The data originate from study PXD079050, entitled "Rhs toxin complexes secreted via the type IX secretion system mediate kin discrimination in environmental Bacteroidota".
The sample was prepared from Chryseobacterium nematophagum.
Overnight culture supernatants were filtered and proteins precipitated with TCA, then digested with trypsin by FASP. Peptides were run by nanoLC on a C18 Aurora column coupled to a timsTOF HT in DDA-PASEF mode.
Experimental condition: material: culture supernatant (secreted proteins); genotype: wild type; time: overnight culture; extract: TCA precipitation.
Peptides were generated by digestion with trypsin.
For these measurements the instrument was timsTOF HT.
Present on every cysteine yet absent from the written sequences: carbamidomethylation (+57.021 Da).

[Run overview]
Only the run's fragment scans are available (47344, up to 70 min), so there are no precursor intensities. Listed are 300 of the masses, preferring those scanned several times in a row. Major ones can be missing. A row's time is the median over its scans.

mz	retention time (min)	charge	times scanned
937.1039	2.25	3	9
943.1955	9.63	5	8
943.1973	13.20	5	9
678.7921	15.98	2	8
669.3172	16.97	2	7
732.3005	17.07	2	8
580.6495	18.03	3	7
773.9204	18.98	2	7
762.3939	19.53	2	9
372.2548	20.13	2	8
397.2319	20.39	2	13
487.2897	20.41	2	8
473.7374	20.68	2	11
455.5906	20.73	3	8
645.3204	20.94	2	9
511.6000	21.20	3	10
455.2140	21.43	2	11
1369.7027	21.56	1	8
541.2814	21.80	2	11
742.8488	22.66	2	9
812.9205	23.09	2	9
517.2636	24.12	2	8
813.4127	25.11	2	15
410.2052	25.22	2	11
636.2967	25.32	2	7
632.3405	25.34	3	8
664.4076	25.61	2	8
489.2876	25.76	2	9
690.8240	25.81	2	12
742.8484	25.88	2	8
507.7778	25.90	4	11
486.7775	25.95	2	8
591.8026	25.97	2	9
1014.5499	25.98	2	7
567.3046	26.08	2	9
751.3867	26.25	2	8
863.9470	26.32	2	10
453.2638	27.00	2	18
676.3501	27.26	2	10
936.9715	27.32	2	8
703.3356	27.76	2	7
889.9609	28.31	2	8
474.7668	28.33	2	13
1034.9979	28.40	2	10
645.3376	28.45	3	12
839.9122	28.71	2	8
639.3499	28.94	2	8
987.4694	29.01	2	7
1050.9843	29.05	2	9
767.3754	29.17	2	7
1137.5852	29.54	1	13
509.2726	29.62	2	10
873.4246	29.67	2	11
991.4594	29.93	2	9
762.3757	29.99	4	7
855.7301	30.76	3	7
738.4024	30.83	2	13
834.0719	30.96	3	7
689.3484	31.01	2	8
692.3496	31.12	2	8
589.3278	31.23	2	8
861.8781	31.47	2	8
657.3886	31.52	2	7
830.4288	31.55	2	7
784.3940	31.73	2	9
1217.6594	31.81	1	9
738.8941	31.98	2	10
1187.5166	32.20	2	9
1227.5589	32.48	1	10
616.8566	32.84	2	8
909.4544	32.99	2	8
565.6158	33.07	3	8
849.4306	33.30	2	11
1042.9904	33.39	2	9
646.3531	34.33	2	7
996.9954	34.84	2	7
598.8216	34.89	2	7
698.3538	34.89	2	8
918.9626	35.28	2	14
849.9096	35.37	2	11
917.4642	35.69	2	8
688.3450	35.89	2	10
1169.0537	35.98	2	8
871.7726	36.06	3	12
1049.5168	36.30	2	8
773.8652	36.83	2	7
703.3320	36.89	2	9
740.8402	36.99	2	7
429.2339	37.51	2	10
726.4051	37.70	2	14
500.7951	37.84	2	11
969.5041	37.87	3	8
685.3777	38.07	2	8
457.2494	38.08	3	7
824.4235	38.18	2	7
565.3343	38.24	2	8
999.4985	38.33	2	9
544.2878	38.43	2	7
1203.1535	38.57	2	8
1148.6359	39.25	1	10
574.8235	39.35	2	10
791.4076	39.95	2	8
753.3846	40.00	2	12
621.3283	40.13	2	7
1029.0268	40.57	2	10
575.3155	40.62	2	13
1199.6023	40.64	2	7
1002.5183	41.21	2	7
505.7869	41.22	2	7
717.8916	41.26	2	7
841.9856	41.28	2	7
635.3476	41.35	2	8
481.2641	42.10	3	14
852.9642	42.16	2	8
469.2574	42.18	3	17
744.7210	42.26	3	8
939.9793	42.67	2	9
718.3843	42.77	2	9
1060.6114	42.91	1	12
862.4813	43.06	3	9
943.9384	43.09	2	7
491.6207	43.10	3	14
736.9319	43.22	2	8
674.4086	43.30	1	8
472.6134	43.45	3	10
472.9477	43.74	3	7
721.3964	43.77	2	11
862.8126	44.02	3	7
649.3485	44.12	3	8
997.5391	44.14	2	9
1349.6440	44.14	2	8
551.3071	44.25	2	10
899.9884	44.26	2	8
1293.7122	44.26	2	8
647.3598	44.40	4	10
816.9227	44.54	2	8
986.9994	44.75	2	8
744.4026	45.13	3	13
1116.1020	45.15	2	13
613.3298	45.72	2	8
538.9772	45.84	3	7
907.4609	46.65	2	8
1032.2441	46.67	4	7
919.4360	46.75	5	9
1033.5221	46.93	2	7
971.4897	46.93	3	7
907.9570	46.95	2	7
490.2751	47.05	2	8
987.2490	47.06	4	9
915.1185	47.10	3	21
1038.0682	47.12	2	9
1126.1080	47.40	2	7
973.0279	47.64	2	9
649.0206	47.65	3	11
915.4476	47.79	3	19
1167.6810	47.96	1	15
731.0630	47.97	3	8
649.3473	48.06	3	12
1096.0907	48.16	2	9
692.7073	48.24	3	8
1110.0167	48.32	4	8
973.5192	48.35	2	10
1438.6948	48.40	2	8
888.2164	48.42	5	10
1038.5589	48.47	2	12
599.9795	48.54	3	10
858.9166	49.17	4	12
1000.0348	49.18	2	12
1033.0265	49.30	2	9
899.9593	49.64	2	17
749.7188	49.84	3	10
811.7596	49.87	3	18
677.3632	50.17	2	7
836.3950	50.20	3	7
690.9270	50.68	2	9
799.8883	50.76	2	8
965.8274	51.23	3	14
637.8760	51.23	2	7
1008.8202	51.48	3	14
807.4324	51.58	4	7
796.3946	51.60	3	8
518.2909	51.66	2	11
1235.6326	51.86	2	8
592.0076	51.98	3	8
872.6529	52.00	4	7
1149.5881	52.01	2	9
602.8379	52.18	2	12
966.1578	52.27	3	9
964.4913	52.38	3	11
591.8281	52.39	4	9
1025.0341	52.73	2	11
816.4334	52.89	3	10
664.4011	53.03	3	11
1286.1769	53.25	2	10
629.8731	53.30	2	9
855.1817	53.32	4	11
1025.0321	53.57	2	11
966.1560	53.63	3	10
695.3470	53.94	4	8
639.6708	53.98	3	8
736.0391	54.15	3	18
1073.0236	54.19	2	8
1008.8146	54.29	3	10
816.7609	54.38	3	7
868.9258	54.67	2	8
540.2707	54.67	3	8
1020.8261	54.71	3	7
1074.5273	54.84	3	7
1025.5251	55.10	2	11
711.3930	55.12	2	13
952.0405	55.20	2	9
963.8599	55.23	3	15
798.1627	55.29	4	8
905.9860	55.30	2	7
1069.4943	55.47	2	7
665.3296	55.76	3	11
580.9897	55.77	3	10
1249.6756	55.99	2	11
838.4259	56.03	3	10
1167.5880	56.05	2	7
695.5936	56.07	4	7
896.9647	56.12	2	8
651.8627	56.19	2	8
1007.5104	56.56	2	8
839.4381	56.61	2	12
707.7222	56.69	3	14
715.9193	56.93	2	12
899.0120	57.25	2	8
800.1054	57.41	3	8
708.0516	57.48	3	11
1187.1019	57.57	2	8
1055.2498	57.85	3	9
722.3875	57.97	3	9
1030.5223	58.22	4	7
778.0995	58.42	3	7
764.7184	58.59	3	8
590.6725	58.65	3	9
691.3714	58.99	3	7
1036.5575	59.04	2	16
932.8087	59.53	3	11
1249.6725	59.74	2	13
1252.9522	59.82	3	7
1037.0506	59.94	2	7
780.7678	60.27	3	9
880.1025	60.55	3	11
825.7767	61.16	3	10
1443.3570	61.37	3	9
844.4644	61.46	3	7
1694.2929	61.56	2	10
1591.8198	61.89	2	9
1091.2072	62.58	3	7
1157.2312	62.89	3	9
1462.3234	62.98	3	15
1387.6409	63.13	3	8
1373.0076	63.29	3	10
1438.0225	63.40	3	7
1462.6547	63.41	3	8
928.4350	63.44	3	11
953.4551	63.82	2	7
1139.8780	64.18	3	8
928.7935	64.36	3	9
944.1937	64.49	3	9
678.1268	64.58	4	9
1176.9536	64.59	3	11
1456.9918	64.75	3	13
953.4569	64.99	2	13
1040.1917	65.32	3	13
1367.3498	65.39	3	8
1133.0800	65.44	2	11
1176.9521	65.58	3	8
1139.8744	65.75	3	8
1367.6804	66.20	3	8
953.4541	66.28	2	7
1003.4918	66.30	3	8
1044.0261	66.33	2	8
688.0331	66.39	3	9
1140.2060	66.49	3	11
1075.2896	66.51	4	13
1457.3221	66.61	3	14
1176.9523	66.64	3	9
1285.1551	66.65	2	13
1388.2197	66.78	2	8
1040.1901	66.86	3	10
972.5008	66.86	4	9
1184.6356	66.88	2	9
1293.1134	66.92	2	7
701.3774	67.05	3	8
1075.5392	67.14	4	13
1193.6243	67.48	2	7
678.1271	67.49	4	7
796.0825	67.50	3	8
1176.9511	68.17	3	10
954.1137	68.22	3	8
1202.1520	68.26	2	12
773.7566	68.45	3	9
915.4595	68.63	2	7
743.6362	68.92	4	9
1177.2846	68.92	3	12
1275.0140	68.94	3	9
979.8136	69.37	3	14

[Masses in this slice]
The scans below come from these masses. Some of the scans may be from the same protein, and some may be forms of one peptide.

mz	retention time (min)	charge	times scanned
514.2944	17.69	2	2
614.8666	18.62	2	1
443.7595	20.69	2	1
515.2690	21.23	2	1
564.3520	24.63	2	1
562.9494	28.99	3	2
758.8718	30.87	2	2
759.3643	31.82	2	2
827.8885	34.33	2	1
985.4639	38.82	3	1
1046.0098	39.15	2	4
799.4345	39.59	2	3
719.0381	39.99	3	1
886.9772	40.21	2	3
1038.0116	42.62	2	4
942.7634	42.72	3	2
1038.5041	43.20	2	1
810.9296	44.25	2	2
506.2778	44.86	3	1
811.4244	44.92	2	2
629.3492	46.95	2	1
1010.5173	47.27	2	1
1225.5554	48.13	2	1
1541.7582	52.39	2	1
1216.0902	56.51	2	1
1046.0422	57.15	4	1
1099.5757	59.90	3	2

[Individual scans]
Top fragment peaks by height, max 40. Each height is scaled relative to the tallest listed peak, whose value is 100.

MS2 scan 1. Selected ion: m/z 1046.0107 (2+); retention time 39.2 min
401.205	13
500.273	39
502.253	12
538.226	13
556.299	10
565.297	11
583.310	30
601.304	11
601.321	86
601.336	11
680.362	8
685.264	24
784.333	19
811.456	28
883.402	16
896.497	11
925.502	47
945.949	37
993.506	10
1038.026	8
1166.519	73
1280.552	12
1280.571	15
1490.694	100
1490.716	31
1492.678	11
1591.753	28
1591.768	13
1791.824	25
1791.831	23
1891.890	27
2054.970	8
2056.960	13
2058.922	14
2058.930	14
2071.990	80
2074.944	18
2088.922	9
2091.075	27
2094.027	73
Ranked matches:
* TVVAETPINPGEVVM(ox)CGSSK	very high, 99%
Explained peaks: int VAET = 401.205; b5 = 500.273; y5 = 538.226; b6-H2O = 583.310; b6 = 601.321; b7-H2O = 680.362; y6 = 685.264; y7 = 784.333; b8 = 811.456; y8 = 883.402; b9 = 925.502; y18^2 = 945.949; y11 = 1166.519; y12 = 1280.552; y14 = 1490.694; y15 = 1591.753; y17 = 1791.824

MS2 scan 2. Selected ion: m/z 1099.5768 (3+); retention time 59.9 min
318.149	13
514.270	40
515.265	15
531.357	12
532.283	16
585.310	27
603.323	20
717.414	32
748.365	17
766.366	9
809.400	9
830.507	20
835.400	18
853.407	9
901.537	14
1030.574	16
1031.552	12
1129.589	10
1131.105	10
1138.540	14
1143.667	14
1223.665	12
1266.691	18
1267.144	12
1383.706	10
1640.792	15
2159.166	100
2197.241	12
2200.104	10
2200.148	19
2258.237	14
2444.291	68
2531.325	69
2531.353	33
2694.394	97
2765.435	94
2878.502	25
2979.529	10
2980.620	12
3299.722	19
Ranked matches:
* SMVTIAYSGEVPYNEKEALALEALGEVATIK	very high, 99%
Explained peaks: b3 = 318.149; b5-H2O = 514.270; y5 = 531.357; b5 = 532.283; b6-H2O = 585.310; b6 = 603.323; y7 = 717.414; b7-H2O = 748.365; b7 = 766.366; y8 = 830.507; b8-H2O = 835.400; b8 = 853.407; y9 = 901.537; y10 = 1030.574; y19^2 = 1031.552; b11 = 1138.540; y11 = 1143.667; b26^2 = 1383.706; y20 = 2159.166; y21 = 2258.237; y23 = 2444.291; y24 = 2531.325; y25 = 2694.394; y26 = 2765.435; y27 = 2878.502; y28 = 2979.529

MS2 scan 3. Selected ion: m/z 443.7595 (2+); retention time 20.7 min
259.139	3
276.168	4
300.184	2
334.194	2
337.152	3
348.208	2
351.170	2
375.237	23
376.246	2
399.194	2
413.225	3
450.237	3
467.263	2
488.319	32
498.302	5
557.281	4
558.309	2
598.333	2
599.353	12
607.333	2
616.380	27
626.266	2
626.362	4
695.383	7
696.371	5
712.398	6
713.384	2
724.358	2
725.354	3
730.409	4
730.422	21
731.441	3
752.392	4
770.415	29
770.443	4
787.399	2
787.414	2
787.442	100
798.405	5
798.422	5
Ranked matches:
* VGNQLVTR	very high, 99%
Explained peaks: y2-NH3 = 259.139; y2 = 276.168; y5-NH3^2 = 300.184; y3 = 375.237; b4 = 399.194; y4 = 488.319; y5-NH3 = 599.353; y5 = 616.380; b7-NH3 = 695.383; b7 = 712.398; y6-NH3 = 713.384; y6 = 730.422; y7-NH3 = 770.415; y7 = 787.442

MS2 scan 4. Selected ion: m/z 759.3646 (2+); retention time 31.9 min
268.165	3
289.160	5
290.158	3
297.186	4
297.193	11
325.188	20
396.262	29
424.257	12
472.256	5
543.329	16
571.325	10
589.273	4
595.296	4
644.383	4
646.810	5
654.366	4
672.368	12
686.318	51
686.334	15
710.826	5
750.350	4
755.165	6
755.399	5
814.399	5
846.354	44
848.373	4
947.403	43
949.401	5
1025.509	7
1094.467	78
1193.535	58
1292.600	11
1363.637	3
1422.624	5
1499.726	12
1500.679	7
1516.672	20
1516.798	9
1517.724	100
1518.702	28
Ranked matches:
* GPAVVFTCPANN(deam)NR	moderate, 65%
* GPAVVFTCPAN(deam)NNR	very low, 25%
* GPAVVFTCPANNN(deam)R	very low, 5%
The doubt is over which residue is modified.
Explained peaks (top candidate): int PAV = 268.165; y2 = 289.160; a4 = 297.193; b4 = 325.188; a5 = 396.262; b5 = 424.257; a6 = 543.329; b6 = 571.325; y5 = 589.273; y11^2 = 646.810; b7-H2O = 654.366; b7 = 672.368; y6 = 686.318; parent-H2O^2 = 750.350; b8-H2O = 814.399; y7 = 846.354; y8 = 947.403; y9 = 1094.467; y10 = 1193.535; y11 = 1292.600; y12 = 1363.637; parent = 1517.724

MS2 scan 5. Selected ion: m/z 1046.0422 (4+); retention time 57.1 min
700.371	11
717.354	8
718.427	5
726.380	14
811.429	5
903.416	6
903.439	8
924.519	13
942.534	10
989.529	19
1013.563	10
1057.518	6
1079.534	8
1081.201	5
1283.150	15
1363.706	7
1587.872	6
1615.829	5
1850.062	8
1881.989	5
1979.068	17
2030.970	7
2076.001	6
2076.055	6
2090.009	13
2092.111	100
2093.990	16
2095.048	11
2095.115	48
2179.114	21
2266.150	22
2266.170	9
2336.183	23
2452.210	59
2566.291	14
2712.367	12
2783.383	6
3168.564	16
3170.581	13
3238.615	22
Ranked matches:
* ISNSILNTVAPNSSAFIDASSNPEYN(deam)LSRN(deam)VGKGLLYPR	moderate, 70%
* something else	very low, 30%
Explained peaks: y6 = 718.427; b9-H2O = 924.519; b9 = 942.534; y17^2 = 989.529; b10 = 1013.563; y23^2 = 1283.150; y18 = 2092.111; y19 = 2179.114; y20 = 2266.150; y22 = 2452.210; y24 = 2712.367; y25 = 2783.383; y29 = 3168.564

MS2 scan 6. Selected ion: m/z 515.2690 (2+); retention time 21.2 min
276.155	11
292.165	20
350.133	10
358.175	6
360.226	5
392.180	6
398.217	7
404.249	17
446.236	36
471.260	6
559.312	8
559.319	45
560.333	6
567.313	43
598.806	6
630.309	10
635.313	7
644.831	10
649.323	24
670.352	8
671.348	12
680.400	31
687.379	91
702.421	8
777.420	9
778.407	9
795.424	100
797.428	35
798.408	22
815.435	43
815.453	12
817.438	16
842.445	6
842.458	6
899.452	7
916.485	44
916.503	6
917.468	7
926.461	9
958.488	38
Ranked matches:
* AYDIYKEK	very high, 99%
Explained peaks: y2 = 276.155; b3 = 350.133; int YDI = 392.180; y6^2 = 398.217; y3 = 404.249; y4 = 567.313; y5 = 680.400; y6-H2O = 777.420; y6 = 795.424; y7 = 958.488
Probably mixed in: ITQQIAEAR, charge 2, m/z 515.29; its peaks: y4 = 446.236; y5 = 559.319; y6 = 687.379; y7 = 815.435; y8 = 916.485

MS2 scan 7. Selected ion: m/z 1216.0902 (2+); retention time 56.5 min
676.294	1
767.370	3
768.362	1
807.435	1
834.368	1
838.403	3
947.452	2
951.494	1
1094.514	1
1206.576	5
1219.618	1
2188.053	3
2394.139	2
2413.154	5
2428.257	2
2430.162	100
Ranked matches:
* NEFGIDTGIFPAPNSESVAFYR	low, 60%
* something else	low, 40%
Explained peaks: b6 = 676.294; b8 = 834.368; b9 = 947.452; b10 = 1094.514; y20 = 2188.053

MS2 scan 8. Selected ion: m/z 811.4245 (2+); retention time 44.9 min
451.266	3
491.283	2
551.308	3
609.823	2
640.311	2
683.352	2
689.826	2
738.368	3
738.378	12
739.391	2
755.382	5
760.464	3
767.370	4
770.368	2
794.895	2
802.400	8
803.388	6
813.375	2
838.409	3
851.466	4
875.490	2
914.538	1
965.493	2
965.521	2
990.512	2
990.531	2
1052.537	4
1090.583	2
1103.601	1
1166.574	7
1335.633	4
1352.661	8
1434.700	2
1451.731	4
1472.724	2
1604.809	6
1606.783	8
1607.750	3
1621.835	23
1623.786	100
Ranked matches:
* IGVWNSNIGQ(deam)TIYR	high, 95%
Explained peaks: y3 = 451.266; b6-NH3 = 640.311; y6 = 738.378; y7 = 851.466; y8 = 965.493; y9 = 1052.537; y10 = 1166.574; y11-NH3 = 1335.633; y11 = 1352.661; y12-NH3 = 1434.700; y12 = 1451.731; parent = 1621.835

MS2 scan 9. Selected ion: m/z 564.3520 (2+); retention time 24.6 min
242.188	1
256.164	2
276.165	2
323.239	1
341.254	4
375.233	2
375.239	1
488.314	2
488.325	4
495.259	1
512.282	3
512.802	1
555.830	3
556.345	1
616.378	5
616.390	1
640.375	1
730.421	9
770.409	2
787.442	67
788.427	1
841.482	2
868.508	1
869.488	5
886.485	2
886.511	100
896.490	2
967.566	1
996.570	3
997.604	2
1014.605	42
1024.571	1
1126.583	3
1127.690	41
Compared with scan 3, the neutral mass is about 241.18 Da heavier. The peaks in common include scan 3's y2, y3, y4, y5, y6 and y7. Moved by the same mass: that scan's b4 to 640.375 (b6 here).
Ranked matches:
* IKVGNQLVTR	very high, 99%
Explained peaks: b2 = 242.188; y2 = 276.165; b3 = 341.254; y3 = 375.233; y4 = 488.314; parent-NH3^2 = 555.830; y5 = 616.378; b6 = 640.375; y6 = 730.421; y7-NH3 = 770.409; y7 = 787.442; y8-H2O = 868.508; y8-NH3 = 869.488; y8 = 886.511; y9 = 1014.605; parent = 1127.690

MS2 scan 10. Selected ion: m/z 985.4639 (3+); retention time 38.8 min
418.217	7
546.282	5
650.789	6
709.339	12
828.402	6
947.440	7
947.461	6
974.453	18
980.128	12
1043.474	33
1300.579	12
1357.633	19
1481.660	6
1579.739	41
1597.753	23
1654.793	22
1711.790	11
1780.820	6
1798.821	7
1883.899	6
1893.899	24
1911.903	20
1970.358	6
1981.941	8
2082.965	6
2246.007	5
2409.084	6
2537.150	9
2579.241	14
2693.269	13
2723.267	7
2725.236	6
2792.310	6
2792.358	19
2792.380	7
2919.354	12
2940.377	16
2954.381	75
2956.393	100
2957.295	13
Ranked matches:
* KSNVGADTSNPDNPTVNSIGNYYQWGR	high, 90%
Explained peaks: y3 = 418.217; y4 = 546.282; b13^2 = 650.789; y5 = 709.339; b19-H2O^2 = 947.461; b10 = 974.453; y8 = 1043.474; b13 = 1300.579; y11 = 1357.633; b15-NH3 = 1481.660; b16-H2O = 1579.739; b16 = 1597.753; y14 = 1654.793; b17 = 1711.790; b18-H2O = 1780.820; b18 = 1798.821; y16 = 1883.899; b19-H2O = 1893.899; b19 = 1911.903; b21 = 2082.965; b22 = 2246.007; b23 = 2409.084; b24 = 2537.150; b25 = 2723.267; parent = 2954.381

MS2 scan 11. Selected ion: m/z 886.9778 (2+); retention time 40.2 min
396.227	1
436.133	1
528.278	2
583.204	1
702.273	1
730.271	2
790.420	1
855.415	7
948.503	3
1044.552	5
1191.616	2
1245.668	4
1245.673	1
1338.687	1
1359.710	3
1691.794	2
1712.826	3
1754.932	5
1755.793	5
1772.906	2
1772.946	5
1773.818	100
Ranked matches:
* QVSVNPSIGTLTEGVSGK	low, 60%
* something else	low, 40%
Explained peaks: b4-H2O = 396.227; b5 = 528.278; y10 = 948.503; y11-NH3 = 1044.552; y13 = 1245.668; y14 = 1359.710; parent = 1772.946

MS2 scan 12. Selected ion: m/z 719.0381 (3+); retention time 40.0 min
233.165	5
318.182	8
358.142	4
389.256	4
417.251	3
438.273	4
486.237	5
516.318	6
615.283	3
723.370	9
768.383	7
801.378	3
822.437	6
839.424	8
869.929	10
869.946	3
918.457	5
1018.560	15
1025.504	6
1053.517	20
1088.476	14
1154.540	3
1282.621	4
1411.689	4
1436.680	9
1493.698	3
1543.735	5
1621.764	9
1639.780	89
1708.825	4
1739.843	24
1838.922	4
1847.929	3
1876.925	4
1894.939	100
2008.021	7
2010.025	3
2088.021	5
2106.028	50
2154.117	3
Ranked matches:
* FIGVVPMEKEWANTDYKK	very high, 99%
Explained peaks: a2 = 233.165; b3 = 318.182; int PME = 358.142; a4 = 389.256; b4 = 417.251; y3 = 438.273; int PMEK = 486.237; b5 = 516.318; int PMEKE = 615.283; y6 = 768.383; y7 = 839.424; y14^2 = 869.929; y8 = 1025.504; y9 = 1154.540; y11 = 1411.689; y13-H2O = 1621.764; y13 = 1639.780; y16-H2O = 1876.925; y16 = 1894.939; y17 = 2008.021
Probably mixed in: NITQISIPGTHDSGALHDPVVGPSYTAK, charge 4, m/z 719.62; its peaks: y7 = 723.370; y8 = 822.437; y10 = 1018.560; y21 = 2106.028

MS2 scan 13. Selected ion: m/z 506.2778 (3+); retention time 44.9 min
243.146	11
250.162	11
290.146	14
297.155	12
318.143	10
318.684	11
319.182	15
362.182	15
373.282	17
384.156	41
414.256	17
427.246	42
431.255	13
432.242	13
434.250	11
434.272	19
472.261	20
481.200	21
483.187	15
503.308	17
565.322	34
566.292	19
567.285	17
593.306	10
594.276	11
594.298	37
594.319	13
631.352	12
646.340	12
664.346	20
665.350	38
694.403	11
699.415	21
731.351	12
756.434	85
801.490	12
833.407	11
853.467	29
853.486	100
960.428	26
Ranked matches:
* MKFSVAPGYYLLK	high, 90%
Explained peaks: b5^2 = 297.155; y3 = 373.282; int GYY = 384.156; y7^2 = 427.246; a5 = 565.322; b5 = 593.306; int PGYYL = 594.298; b6-H2O = 646.340; b6 = 664.346; y5 = 699.415; y6 = 756.434; y7 = 853.486

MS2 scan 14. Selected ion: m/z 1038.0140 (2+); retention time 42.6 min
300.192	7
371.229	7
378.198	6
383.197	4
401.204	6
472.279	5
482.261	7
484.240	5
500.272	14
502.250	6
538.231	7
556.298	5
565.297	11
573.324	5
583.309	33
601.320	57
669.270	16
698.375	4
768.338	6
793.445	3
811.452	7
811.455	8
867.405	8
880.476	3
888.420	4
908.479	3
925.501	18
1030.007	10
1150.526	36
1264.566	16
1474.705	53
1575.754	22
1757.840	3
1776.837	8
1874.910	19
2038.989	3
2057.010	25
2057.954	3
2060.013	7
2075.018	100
Compared with scan 1, this peptide measures about 15.99 Da lighter. Recurring here: scan 1's b5, b6, b8, b9 and y5. Moved by the same mass: scan 1's y6 to 669.270, y7 to 768.338, y8 to 867.405, y11 to 1150.526, y12 to 1264.566.
Ranked matches:
* TVVAETPINPGEVVMCGSSK	very high, 99%
Explained peaks: b3 = 300.192; b4 = 371.229; y4 = 378.198; int VAET = 401.204; a5 = 472.279; b5-H2O = 482.261; b5 = 500.272; y5 = 538.231; a6 = 573.324; b6-H2O = 583.309; b6 = 601.320; y6 = 669.270; b7 = 698.375; y7 = 768.338; b8-H2O = 793.445; b8 = 811.455; y8 = 867.405; y17^2 = 888.420; b9-NH3 = 908.479; b9 = 925.501; y11 = 1150.526; y12 = 1264.566; y14 = 1474.705; y15 = 1575.754; y18 = 1874.910; parent = 2075.018

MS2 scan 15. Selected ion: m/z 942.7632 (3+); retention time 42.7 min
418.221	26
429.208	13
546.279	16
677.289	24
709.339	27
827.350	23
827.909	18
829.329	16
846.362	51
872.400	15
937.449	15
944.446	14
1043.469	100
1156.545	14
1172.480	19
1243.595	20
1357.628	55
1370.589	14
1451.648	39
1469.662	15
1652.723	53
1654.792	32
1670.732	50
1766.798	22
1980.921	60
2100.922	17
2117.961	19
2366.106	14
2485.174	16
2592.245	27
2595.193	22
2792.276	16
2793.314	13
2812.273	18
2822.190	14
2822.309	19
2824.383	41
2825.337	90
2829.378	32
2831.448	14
Compared with scan 10, this peptide measures about 128.10 Da lighter. Recurring here: that scan's y3, y4, y5, y8, y11 and y14. Shifted by that mass: scan 10's b10 to 846.362 (b9 here), b13 to 1172.480 (b12 here), b16 to 1469.662 (b15 here), b18 to 1670.732 (b17 here).
Ranked matches:
* SNVGADTSNPDNPTVNSIGNYYQWGR	high, 90%
Explained peaks: y3 = 418.221; b5 = 429.208; y4 = 546.279; y5 = 709.339; y14^2 = 827.909; b9-NH3 = 829.329; b9 = 846.362; y6 = 872.400; y8 = 1043.469; y9 = 1156.545; b12 = 1172.480; y10 = 1243.595; y11 = 1357.628; b14 = 1370.589; b15-H2O = 1451.648; b15 = 1469.662; b17-H2O = 1652.723; y14 = 1654.792; b17 = 1670.732; b18-NH3 = 1766.798; y17 = 1980.921; b21-NH3 = 2100.922; b21 = 2117.961

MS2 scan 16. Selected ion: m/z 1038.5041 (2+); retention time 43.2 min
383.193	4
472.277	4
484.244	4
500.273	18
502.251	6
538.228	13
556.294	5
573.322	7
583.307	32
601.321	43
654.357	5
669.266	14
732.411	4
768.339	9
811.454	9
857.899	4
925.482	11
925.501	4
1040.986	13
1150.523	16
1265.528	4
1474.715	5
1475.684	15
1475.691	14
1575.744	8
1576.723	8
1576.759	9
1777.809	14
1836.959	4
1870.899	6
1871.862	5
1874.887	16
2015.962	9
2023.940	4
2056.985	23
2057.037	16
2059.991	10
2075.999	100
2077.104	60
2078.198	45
Relative to scan 14, the neutral mass is about 0.98 Da heavier. The peaks in common include that scan's b5, b6, b8, y5, y6, y7 and y11. Shifted by that mass: scan 14's y12 to 1265.528, y14 to 1475.684, y15 to 1576.723.
Ranked matches:
* TVVAETPIN(deam)PGEVVMCGSSK	low, 60%
* TVVAETPINPGEVVMCGSSK at M+1	very low, 30%
A deamidated peptide is hard to tell from a heavier isotope of the unmodified one.
Explained peaks (top candidate): int IN(deam)PG = 383.193; a5 = 472.277; b5 = 500.273; y5 = 538.228; a6 = 573.322; b6-H2O = 583.307; b6 = 601.321; y6 = 669.266; y7 = 768.339; b8 = 811.454; y11 = 1150.523; y12 = 1265.528; y14 = 1475.684; y15 = 1576.723; parent = 2075.999

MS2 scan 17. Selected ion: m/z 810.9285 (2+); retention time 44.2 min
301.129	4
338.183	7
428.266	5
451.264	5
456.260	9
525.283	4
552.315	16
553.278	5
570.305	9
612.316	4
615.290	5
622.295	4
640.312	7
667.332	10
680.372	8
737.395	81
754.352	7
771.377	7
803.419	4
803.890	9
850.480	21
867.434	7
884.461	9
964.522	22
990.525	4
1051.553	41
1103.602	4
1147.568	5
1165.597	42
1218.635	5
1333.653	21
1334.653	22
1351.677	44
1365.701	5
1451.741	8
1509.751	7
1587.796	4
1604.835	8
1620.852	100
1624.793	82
Relative to scan 8, the neutral mass is about 0.99 Da lighter. The peaks in common include scan 8's y3. Moved by the same mass: that scan's y6 to 737.395, y7 to 850.480, y8 to 964.522, y9 to 1051.553, y10 to 1165.597.
Ranked matches:
* IGVWNSNIGQTIYR	very high, 99%
Explained peaks: int WN = 301.129; y2 = 338.183; a4 = 428.266; y3 = 451.264; b4 = 456.260; y4 = 552.315; b5-NH3 = 553.278; b5 = 570.305; b6-NH3 = 640.312; y11-H2O^2 = 667.332; y5 = 680.372; y6 = 737.395; b7-NH3 = 754.352; b7 = 771.377; y7 = 850.480; b8-NH3 = 867.434; b8 = 884.461; y8 = 964.522; y9 = 1051.553; y10 = 1165.597; y11-NH3 = 1334.653; y11 = 1351.677; parent = 1620.852

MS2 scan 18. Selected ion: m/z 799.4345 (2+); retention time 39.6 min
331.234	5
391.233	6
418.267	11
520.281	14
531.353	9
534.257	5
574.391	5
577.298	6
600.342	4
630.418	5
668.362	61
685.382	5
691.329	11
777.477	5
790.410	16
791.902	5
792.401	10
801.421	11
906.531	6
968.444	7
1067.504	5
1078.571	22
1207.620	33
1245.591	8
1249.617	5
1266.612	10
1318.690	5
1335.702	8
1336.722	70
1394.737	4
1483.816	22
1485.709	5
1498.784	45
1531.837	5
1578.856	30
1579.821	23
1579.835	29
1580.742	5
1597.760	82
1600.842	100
Ranked matches:
* VYKEGDEFVISALK	very high, 99%
Explained peaks: y3 = 331.234; b3 = 391.233; y4 = 418.267; b4 = 520.281; y5 = 531.353; b9^2 = 534.257; b5 = 577.298; y6 = 630.418; y12^2 = 668.362; y7 = 777.477; y8 = 906.531; b8 = 968.444; b9 = 1067.504; y10 = 1078.571; y11 = 1207.620; b11-H2O = 1249.617; y12-NH3 = 1318.690; y12 = 1335.702; y13 = 1498.784

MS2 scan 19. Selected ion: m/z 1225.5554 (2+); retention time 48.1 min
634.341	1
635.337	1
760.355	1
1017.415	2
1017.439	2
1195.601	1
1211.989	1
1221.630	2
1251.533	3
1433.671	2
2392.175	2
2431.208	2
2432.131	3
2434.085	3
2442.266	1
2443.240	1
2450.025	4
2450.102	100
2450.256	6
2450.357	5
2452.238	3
Ranked matches:
* VPYNTYNFSISFPCGPENSEK	low, 60%
* something else	low, 40%
Explained peaks: y7 = 760.355; y9 = 1017.439; y11 = 1251.533; b12 = 1433.671; parent = 2450.102

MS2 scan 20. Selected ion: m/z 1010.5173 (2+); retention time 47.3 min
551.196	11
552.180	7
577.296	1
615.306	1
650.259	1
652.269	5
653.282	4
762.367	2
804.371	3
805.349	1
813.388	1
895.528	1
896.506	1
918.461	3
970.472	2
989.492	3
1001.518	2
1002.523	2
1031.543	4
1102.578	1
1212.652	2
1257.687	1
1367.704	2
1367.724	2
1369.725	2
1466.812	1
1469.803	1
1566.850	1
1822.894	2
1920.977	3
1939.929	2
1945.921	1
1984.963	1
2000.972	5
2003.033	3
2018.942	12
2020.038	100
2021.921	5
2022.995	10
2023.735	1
Ranked matches:
* VPTSTEFNILINNN(deam)TVSR	moderate, 65%
* VPTSTEFNILINN(deam)NTVSR	very low, 5%
* VPTSTEFNILIN(deam)NNTVSR	very low, 5%
* something else	very low, 25%
The doubt is over which residue is modified.
Explained peaks (top candidate): y5 = 577.296; b6 = 615.306; b7 = 762.367; y8 = 918.461; b9 = 989.492; parent-H2O^2 = 1001.518; y9 = 1031.543; b10 = 1102.578; y17 = 1920.977; parent = 2020.038

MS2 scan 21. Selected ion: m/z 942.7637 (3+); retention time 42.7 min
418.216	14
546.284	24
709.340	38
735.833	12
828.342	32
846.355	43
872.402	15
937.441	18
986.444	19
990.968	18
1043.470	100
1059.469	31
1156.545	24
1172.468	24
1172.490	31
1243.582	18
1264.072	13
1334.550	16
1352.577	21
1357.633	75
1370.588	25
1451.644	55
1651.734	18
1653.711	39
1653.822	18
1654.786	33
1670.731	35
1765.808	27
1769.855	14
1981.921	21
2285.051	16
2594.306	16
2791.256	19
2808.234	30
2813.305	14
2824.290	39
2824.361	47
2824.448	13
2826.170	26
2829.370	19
The same precursor as scan 15 and at about the same time. The peaks in common include scan 15's y4, y5, y6, y8, y9, y10, y11 and y14.
Ranked matches:
* SNVGADTSNPDNPTVNSIGNYYQWGR	high, 90%
Explained peaks: y3 = 418.216; y4 = 546.284; y5 = 709.340; b9-H2O = 828.342; b9 = 846.355; y6 = 872.402; y7 = 986.444; y17^2 = 990.968; y8 = 1043.470; y9 = 1156.545; b12 = 1172.490; y10 = 1243.582; b14-H2O = 1352.577; y11 = 1357.633; b14 = 1370.588; b15-H2O = 1451.644; b17-NH3 = 1653.711; y14 = 1654.786; b17 = 1670.731; b18-H2O = 1765.808

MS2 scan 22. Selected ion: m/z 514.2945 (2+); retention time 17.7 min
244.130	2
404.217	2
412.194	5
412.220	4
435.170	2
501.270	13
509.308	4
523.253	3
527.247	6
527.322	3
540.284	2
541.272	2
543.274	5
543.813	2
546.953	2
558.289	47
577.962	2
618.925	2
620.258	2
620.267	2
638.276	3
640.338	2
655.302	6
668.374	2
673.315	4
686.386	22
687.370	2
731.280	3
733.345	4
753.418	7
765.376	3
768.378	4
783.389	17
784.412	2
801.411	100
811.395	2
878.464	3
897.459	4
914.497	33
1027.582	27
Ranked matches:
* LIDKGPEQK	very high, 99%
Explained peaks: int DK = 244.130; y3 = 404.217; int KGPE = 412.220; y4 = 501.270; b5-H2O = 509.308; b5 = 527.322; y5-H2O = 540.284; y5-NH3 = 541.272; y5 = 558.289; y6-H2O = 668.374; y6 = 686.386; b7 = 753.418; y7 = 801.411; y8-NH3 = 897.459; y8 = 914.497; parent = 1027.582

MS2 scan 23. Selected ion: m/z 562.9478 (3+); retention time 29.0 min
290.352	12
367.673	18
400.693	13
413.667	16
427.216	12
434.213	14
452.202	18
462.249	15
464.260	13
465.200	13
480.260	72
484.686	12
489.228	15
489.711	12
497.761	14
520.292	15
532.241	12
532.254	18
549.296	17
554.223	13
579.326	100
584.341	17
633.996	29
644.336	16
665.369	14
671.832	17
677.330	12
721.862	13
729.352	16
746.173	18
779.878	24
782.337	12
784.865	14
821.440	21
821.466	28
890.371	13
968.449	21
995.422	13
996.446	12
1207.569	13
Ranked matches:
* KTDYKDDEIVFSAR	very high, 99%
Explained peaks: b6-NH3^2 = 367.673; y4-H2O = 462.249; y4 = 480.260; b8-NH3^2 = 489.711; y5 = 579.326; y11^2 = 671.832; y12^2 = 729.352; y13^2 = 779.878; y7 = 821.440; b8 = 995.422; b10 = 1207.569

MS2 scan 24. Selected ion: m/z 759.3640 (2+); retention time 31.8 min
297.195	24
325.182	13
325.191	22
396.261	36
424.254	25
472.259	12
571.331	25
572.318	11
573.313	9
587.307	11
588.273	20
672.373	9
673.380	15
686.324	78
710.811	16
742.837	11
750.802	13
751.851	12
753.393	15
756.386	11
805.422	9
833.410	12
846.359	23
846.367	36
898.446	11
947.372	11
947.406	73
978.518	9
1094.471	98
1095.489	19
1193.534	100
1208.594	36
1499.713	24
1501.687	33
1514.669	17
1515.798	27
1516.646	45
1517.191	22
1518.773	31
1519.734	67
Ranked matches:
* GPAVVFTCPANNN(deam)R	low, 40%
* GPAVVFTCPAN(deam)NNR	very low, 30%
* GPAVVFTCPANN(deam)NR	very low, 20%
The doubt is over which residue is modified.
Explained peaks (top candidate): a4 = 297.195; b4 = 325.191; a5 = 396.261; b5 = 424.254; b6 = 571.331; y10-H2O^2 = 588.273; b7 = 672.373; y6 = 686.324; y7 = 846.359; y8 = 947.406; y9 = 1094.471; y10 = 1193.534

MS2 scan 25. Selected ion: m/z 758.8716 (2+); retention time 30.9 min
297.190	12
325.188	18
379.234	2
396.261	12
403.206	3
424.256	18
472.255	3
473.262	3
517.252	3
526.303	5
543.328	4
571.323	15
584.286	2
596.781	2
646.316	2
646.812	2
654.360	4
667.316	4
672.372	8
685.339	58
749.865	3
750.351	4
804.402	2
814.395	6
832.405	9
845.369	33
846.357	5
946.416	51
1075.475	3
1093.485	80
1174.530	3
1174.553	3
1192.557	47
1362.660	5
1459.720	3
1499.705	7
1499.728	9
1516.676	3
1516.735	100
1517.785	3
Ranked matches:
* GPAVVFTCPANNNR	very high, 99%
Explained peaks: a4 = 297.190; b4 = 325.188; a5 = 396.261; y3 = 403.206; b5 = 424.256; y4 = 517.252; a6 = 543.328; b6 = 571.323; y10^2 = 596.781; y11^2 = 646.316; b7-H2O = 654.360; b7 = 672.372; y6 = 685.339; parent-H2O^2 = 749.865; parent-NH3^2 = 750.351; b8-H2O = 814.395; b8 = 832.405; y7 = 845.369; y8 = 946.416; y9-H2O = 1075.475; y9 = 1093.485; y10-H2O = 1174.553; y10 = 1192.557; y12 = 1362.660; y13 = 1459.720; parent = 1516.735

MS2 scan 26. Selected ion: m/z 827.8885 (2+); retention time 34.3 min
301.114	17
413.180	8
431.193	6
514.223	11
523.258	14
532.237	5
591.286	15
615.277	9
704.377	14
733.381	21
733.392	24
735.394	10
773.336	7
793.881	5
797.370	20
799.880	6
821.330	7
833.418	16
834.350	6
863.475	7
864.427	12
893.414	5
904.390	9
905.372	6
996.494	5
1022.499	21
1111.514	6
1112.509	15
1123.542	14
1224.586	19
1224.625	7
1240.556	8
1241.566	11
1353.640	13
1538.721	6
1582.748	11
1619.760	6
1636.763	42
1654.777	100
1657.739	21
Ranked matches:
* GTGGSATTGTMPLNDFK	high, 90%
Explained peaks: b6-H2O = 413.180; b6 = 431.193; b7-H2O = 514.223; y4 = 523.258; b7 = 532.237; b8-H2O = 615.277; y6 = 733.392; b10-H2O = 773.336; y7 = 864.427; b11-H2O = 904.390; y9 = 1022.499; y10 = 1123.542; y11 = 1224.586; parent = 1654.777

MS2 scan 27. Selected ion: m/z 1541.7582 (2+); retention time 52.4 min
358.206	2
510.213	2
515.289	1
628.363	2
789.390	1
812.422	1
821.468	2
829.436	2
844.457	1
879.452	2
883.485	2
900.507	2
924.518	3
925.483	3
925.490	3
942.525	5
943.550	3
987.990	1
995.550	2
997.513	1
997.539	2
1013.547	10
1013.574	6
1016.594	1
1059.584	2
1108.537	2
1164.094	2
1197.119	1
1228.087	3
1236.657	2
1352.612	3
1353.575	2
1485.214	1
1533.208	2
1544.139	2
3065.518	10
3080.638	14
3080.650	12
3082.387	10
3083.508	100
Ranked matches:
* ISNSILNTVAPN(deam)SSAFIDASSNPEYNLSR	very low, 35%
* ISNSILNTVAPNSSAFIDASSNPEYN(deam)LSR	very low, 5%
* ISNSILNTVAPNSSAFIDASSNPEYNLSR at M+1	very low, 5%
* something else	low, 55%
Explained peaks (top candidate): y3-NH3 = 358.206; b5 = 515.289; b6 = 628.363; b9-H2O = 924.518; b9-NH3 = 925.490; b9 = 942.525; b10-H2O = 995.550; b10 = 1013.574; y23^2 = 1228.087; y12 = 1352.612; y28^2 = 1485.214; parent-NH3^2 = 1533.208

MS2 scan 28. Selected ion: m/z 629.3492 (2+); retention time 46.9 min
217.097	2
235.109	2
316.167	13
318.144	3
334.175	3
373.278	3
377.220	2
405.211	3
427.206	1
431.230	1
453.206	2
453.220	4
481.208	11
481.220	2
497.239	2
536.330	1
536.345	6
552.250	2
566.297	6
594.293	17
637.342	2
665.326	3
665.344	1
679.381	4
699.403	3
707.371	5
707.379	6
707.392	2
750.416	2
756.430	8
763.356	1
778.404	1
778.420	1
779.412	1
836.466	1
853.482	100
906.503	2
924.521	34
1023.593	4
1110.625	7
Against scan 13, this peptide measures about 259.13 Da lighter. Shared peaks include scan 13's y3, y5, y6 and y7. Moved by the same mass: that scan's b5 to 334.175 (b3 here), b6 to 405.211 (b4 here).
Ranked matches:
* FSVAPGYYLLK	very high, 99%
Explained peaks: b2-H2O = 217.097; b2 = 235.109; b3-H2O = 316.167; int PGY = 318.144; b3 = 334.175; y3 = 373.278; a4 = 377.220; b4 = 405.211; int PGYY = 481.208; int GYYL = 497.239; y4 = 536.345; int PGYYL = 594.293; y5 = 699.403; int PGYYLL = 707.379; y6 = 756.430; y7-NH3 = 836.466; y7 = 853.482; y8 = 924.521; y9 = 1023.593; y10 = 1110.625

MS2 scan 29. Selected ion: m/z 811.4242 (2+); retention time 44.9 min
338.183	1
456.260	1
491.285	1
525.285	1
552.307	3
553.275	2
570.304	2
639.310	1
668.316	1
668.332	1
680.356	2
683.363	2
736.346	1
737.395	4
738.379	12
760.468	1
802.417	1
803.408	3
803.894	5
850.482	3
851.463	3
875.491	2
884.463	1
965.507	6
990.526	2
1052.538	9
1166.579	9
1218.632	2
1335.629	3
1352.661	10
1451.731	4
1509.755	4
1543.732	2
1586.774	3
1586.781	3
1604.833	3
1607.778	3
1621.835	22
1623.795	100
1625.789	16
The same precursor as scan 8 and at about the same time. Recurring here: that scan's y6, y7, y8, y9, y10, y11 and y12.
Ranked matches:
* IGVWNSNIGQ(deam)TIYR	high, 95%
Explained peaks: y2 = 338.183; b4 = 456.260; b5-NH3 = 553.275; b5 = 570.304; y11-NH3^2 = 668.316; y6 = 738.379; parent-H2O^2 = 802.417; y7 = 851.463; b8 = 884.463; y8 = 965.507; y9 = 1052.538; y10 = 1166.579; y11-NH3 = 1335.629; y11 = 1352.661; y12 = 1451.731; parent = 1621.835

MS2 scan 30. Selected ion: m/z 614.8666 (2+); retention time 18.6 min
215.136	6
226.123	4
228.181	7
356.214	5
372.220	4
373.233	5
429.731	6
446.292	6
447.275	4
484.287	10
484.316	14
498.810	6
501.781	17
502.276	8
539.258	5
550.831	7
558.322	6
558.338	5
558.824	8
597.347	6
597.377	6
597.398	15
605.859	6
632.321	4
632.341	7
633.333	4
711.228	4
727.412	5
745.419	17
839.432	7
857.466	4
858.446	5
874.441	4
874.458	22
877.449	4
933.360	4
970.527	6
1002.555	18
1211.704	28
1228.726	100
Ranked matches:
* LIKELGEGKNK	very high, 99%
Explained peaks: y3-NH3 = 372.220; b4 = 484.316; y9^2 = 501.781; y10^2 = 558.322; b5 = 597.398; parent-H2O^2 = 605.859; y6 = 632.341; y7-H2O = 727.412; y7 = 745.419; y8 = 874.458; y9 = 1002.555; parent = 1228.726

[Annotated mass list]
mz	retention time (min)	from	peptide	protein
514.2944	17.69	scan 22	LIDKGPEQK	Insulinase family protein (A0A3M7L9I9)
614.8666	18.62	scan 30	LIKELGEGKNK	T9SS C-terminal target domain-containing protein (A0A3M7L7E2)
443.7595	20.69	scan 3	VGNQLVTR	T9SS C-terminal target domain-containing protein (A0A3M7L7E2)
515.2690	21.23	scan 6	AYDIYKEK	Insulinase family protein (A0A3M7L9I9)
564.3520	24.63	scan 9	IKVGNQLVTR	T9SS C-terminal target domain-containing protein (A0A3M7L7E2)
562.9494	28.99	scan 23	KTDYKDDEIVFSAR	Insulinase family protein (A0A3M7L9I9)
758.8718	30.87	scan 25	GPAVVFTCPANNNR	Fibrobacter succinogenes major paralogous domain-containing protein (A0A3M7L8I5)
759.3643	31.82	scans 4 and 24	GPAVVFTCPANN(deam)NR (site uncertain)	Fibrobacter succinogenes major paralogous domain-containing protein (A0A3M7L8I5)
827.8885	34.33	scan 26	GTGGSATTGTMPLNDFK	T9SS C-terminal target domain-containing protein (A0A3M7L7E2)
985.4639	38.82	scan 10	KSNVGADTSNPDNPTVNSIGNYYQWGR	Fibrobacter succinogenes major paralogous domain-containing protein (A0A3M7L8I5)
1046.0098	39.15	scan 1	TVVAETPINPGEVVM(ox)CGSSK	Fibrobacter succinogenes major paralogous domain-containing protein (A0A3M7L8I5)
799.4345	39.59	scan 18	VYKEGDEFVISALK	T9SS C-terminal target domain-containing protein (A0A3M7L7E2)
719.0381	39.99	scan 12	FIGVVPMEKEWANTDYKK	Insulinase family protein (A0A3M7L9I9)
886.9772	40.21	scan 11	QVSVNPSIGTLTEGVSGK (uncertain)	Insulinase family protein (A0A3M7L9I9), if the peptide is right
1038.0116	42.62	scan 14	TVVAETPINPGEVVMCGSSK	Fibrobacter succinogenes major paralogous domain-containing protein (A0A3M7L8I5)
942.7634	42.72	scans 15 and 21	SNVGADTSNPDNPTVNSIGNYYQWGR	Fibrobacter succinogenes major paralogous domain-containing protein (A0A3M7L8I5)
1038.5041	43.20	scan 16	TVVAETPIN(deam)PGEVVMCGSSK (uncertain)	Fibrobacter succinogenes major paralogous domain-containing protein (A0A3M7L8I5)
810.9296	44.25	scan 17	IGVWNSNIGQTIYR	Fibrobacter succinogenes major paralogous domain-containing protein (A0A3M7L8I5)
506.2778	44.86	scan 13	MKFSVAPGYYLLK	T9SS C-terminal target domain-containing protein (A0A3M7L7E2)
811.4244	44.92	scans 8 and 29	IGVWNSNIGQ(deam)TIYR	Fibrobacter succinogenes major paralogous domain-containing protein (A0A3M7L8I5)
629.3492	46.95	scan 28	FSVAPGYYLLK	T9SS C-terminal target domain-containing protein (A0A3M7L7E2)
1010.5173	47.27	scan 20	VPTSTEFNILINNN(deam)TVSR (uncertain)	Fibrobacter succinogenes major paralogous domain-containing protein (A0A3M7L8I5), if the peptide is right
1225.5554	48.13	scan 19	VPYNTYNFSISFPCGPENSEK (uncertain)	Insulinase family protein (A0A3M7L9I9), if the peptide is right
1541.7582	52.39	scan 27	ISNSILNTVAPN(deam)SSAFIDASSNPEYNLSR (only a guess)	Fibrobacter succinogenes major paralogous domain-containing protein (A0A3M7L8I5), if the peptide is right
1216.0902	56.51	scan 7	NEFGIDTGIFPAPNSESVAFYR (uncertain)	S9 family peptidase (A0A3M7LE73), if the peptide is right
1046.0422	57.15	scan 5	ISNSILNTVAPNSSAFIDASSNPEYN(deam)LSRN(deam)VGKGLLYPR (uncertain)	Fibrobacter succinogenes major paralogous domain-containing protein (A0A3M7L8I5), if the peptide is right
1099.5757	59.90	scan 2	SMVTIAYSGEVPYNEKEALALEALGEVATIK	Insulinase family protein (A0A3M7L9I9)

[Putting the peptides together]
- Scans 1, 4, 8, 10, 14, 15, 16, 17, 21, 24, 25 and 29: 5 peptides of Fibrobacter succinogenes major paralogous domain-containing protein (D1632_15985, A0A3M7L8I5). These scans cover residues 355-374, 378-404 and 472-499 of its 570 residues. Scans 5, 20 and 27 may belong here too.
- Scans 2, 6, 12, 22 and 23: 5 peptides of Insulinase family protein (D1632_06190, A0A3M7L9I9). These scans cover residues 533-546, 671-696, 760-790 and 846-854 of its 952 residues. Scans 11 and 19 may belong here too.
- Scans 3, 9, 13, 18, 26, 28 and 30: 7 peptides of T9SS C-terminal target domain-containing protein (D1632_13735, A0A3M7L7E2). These scans cover residues 196-212, 725-738 and 752-785 of its 789 residues.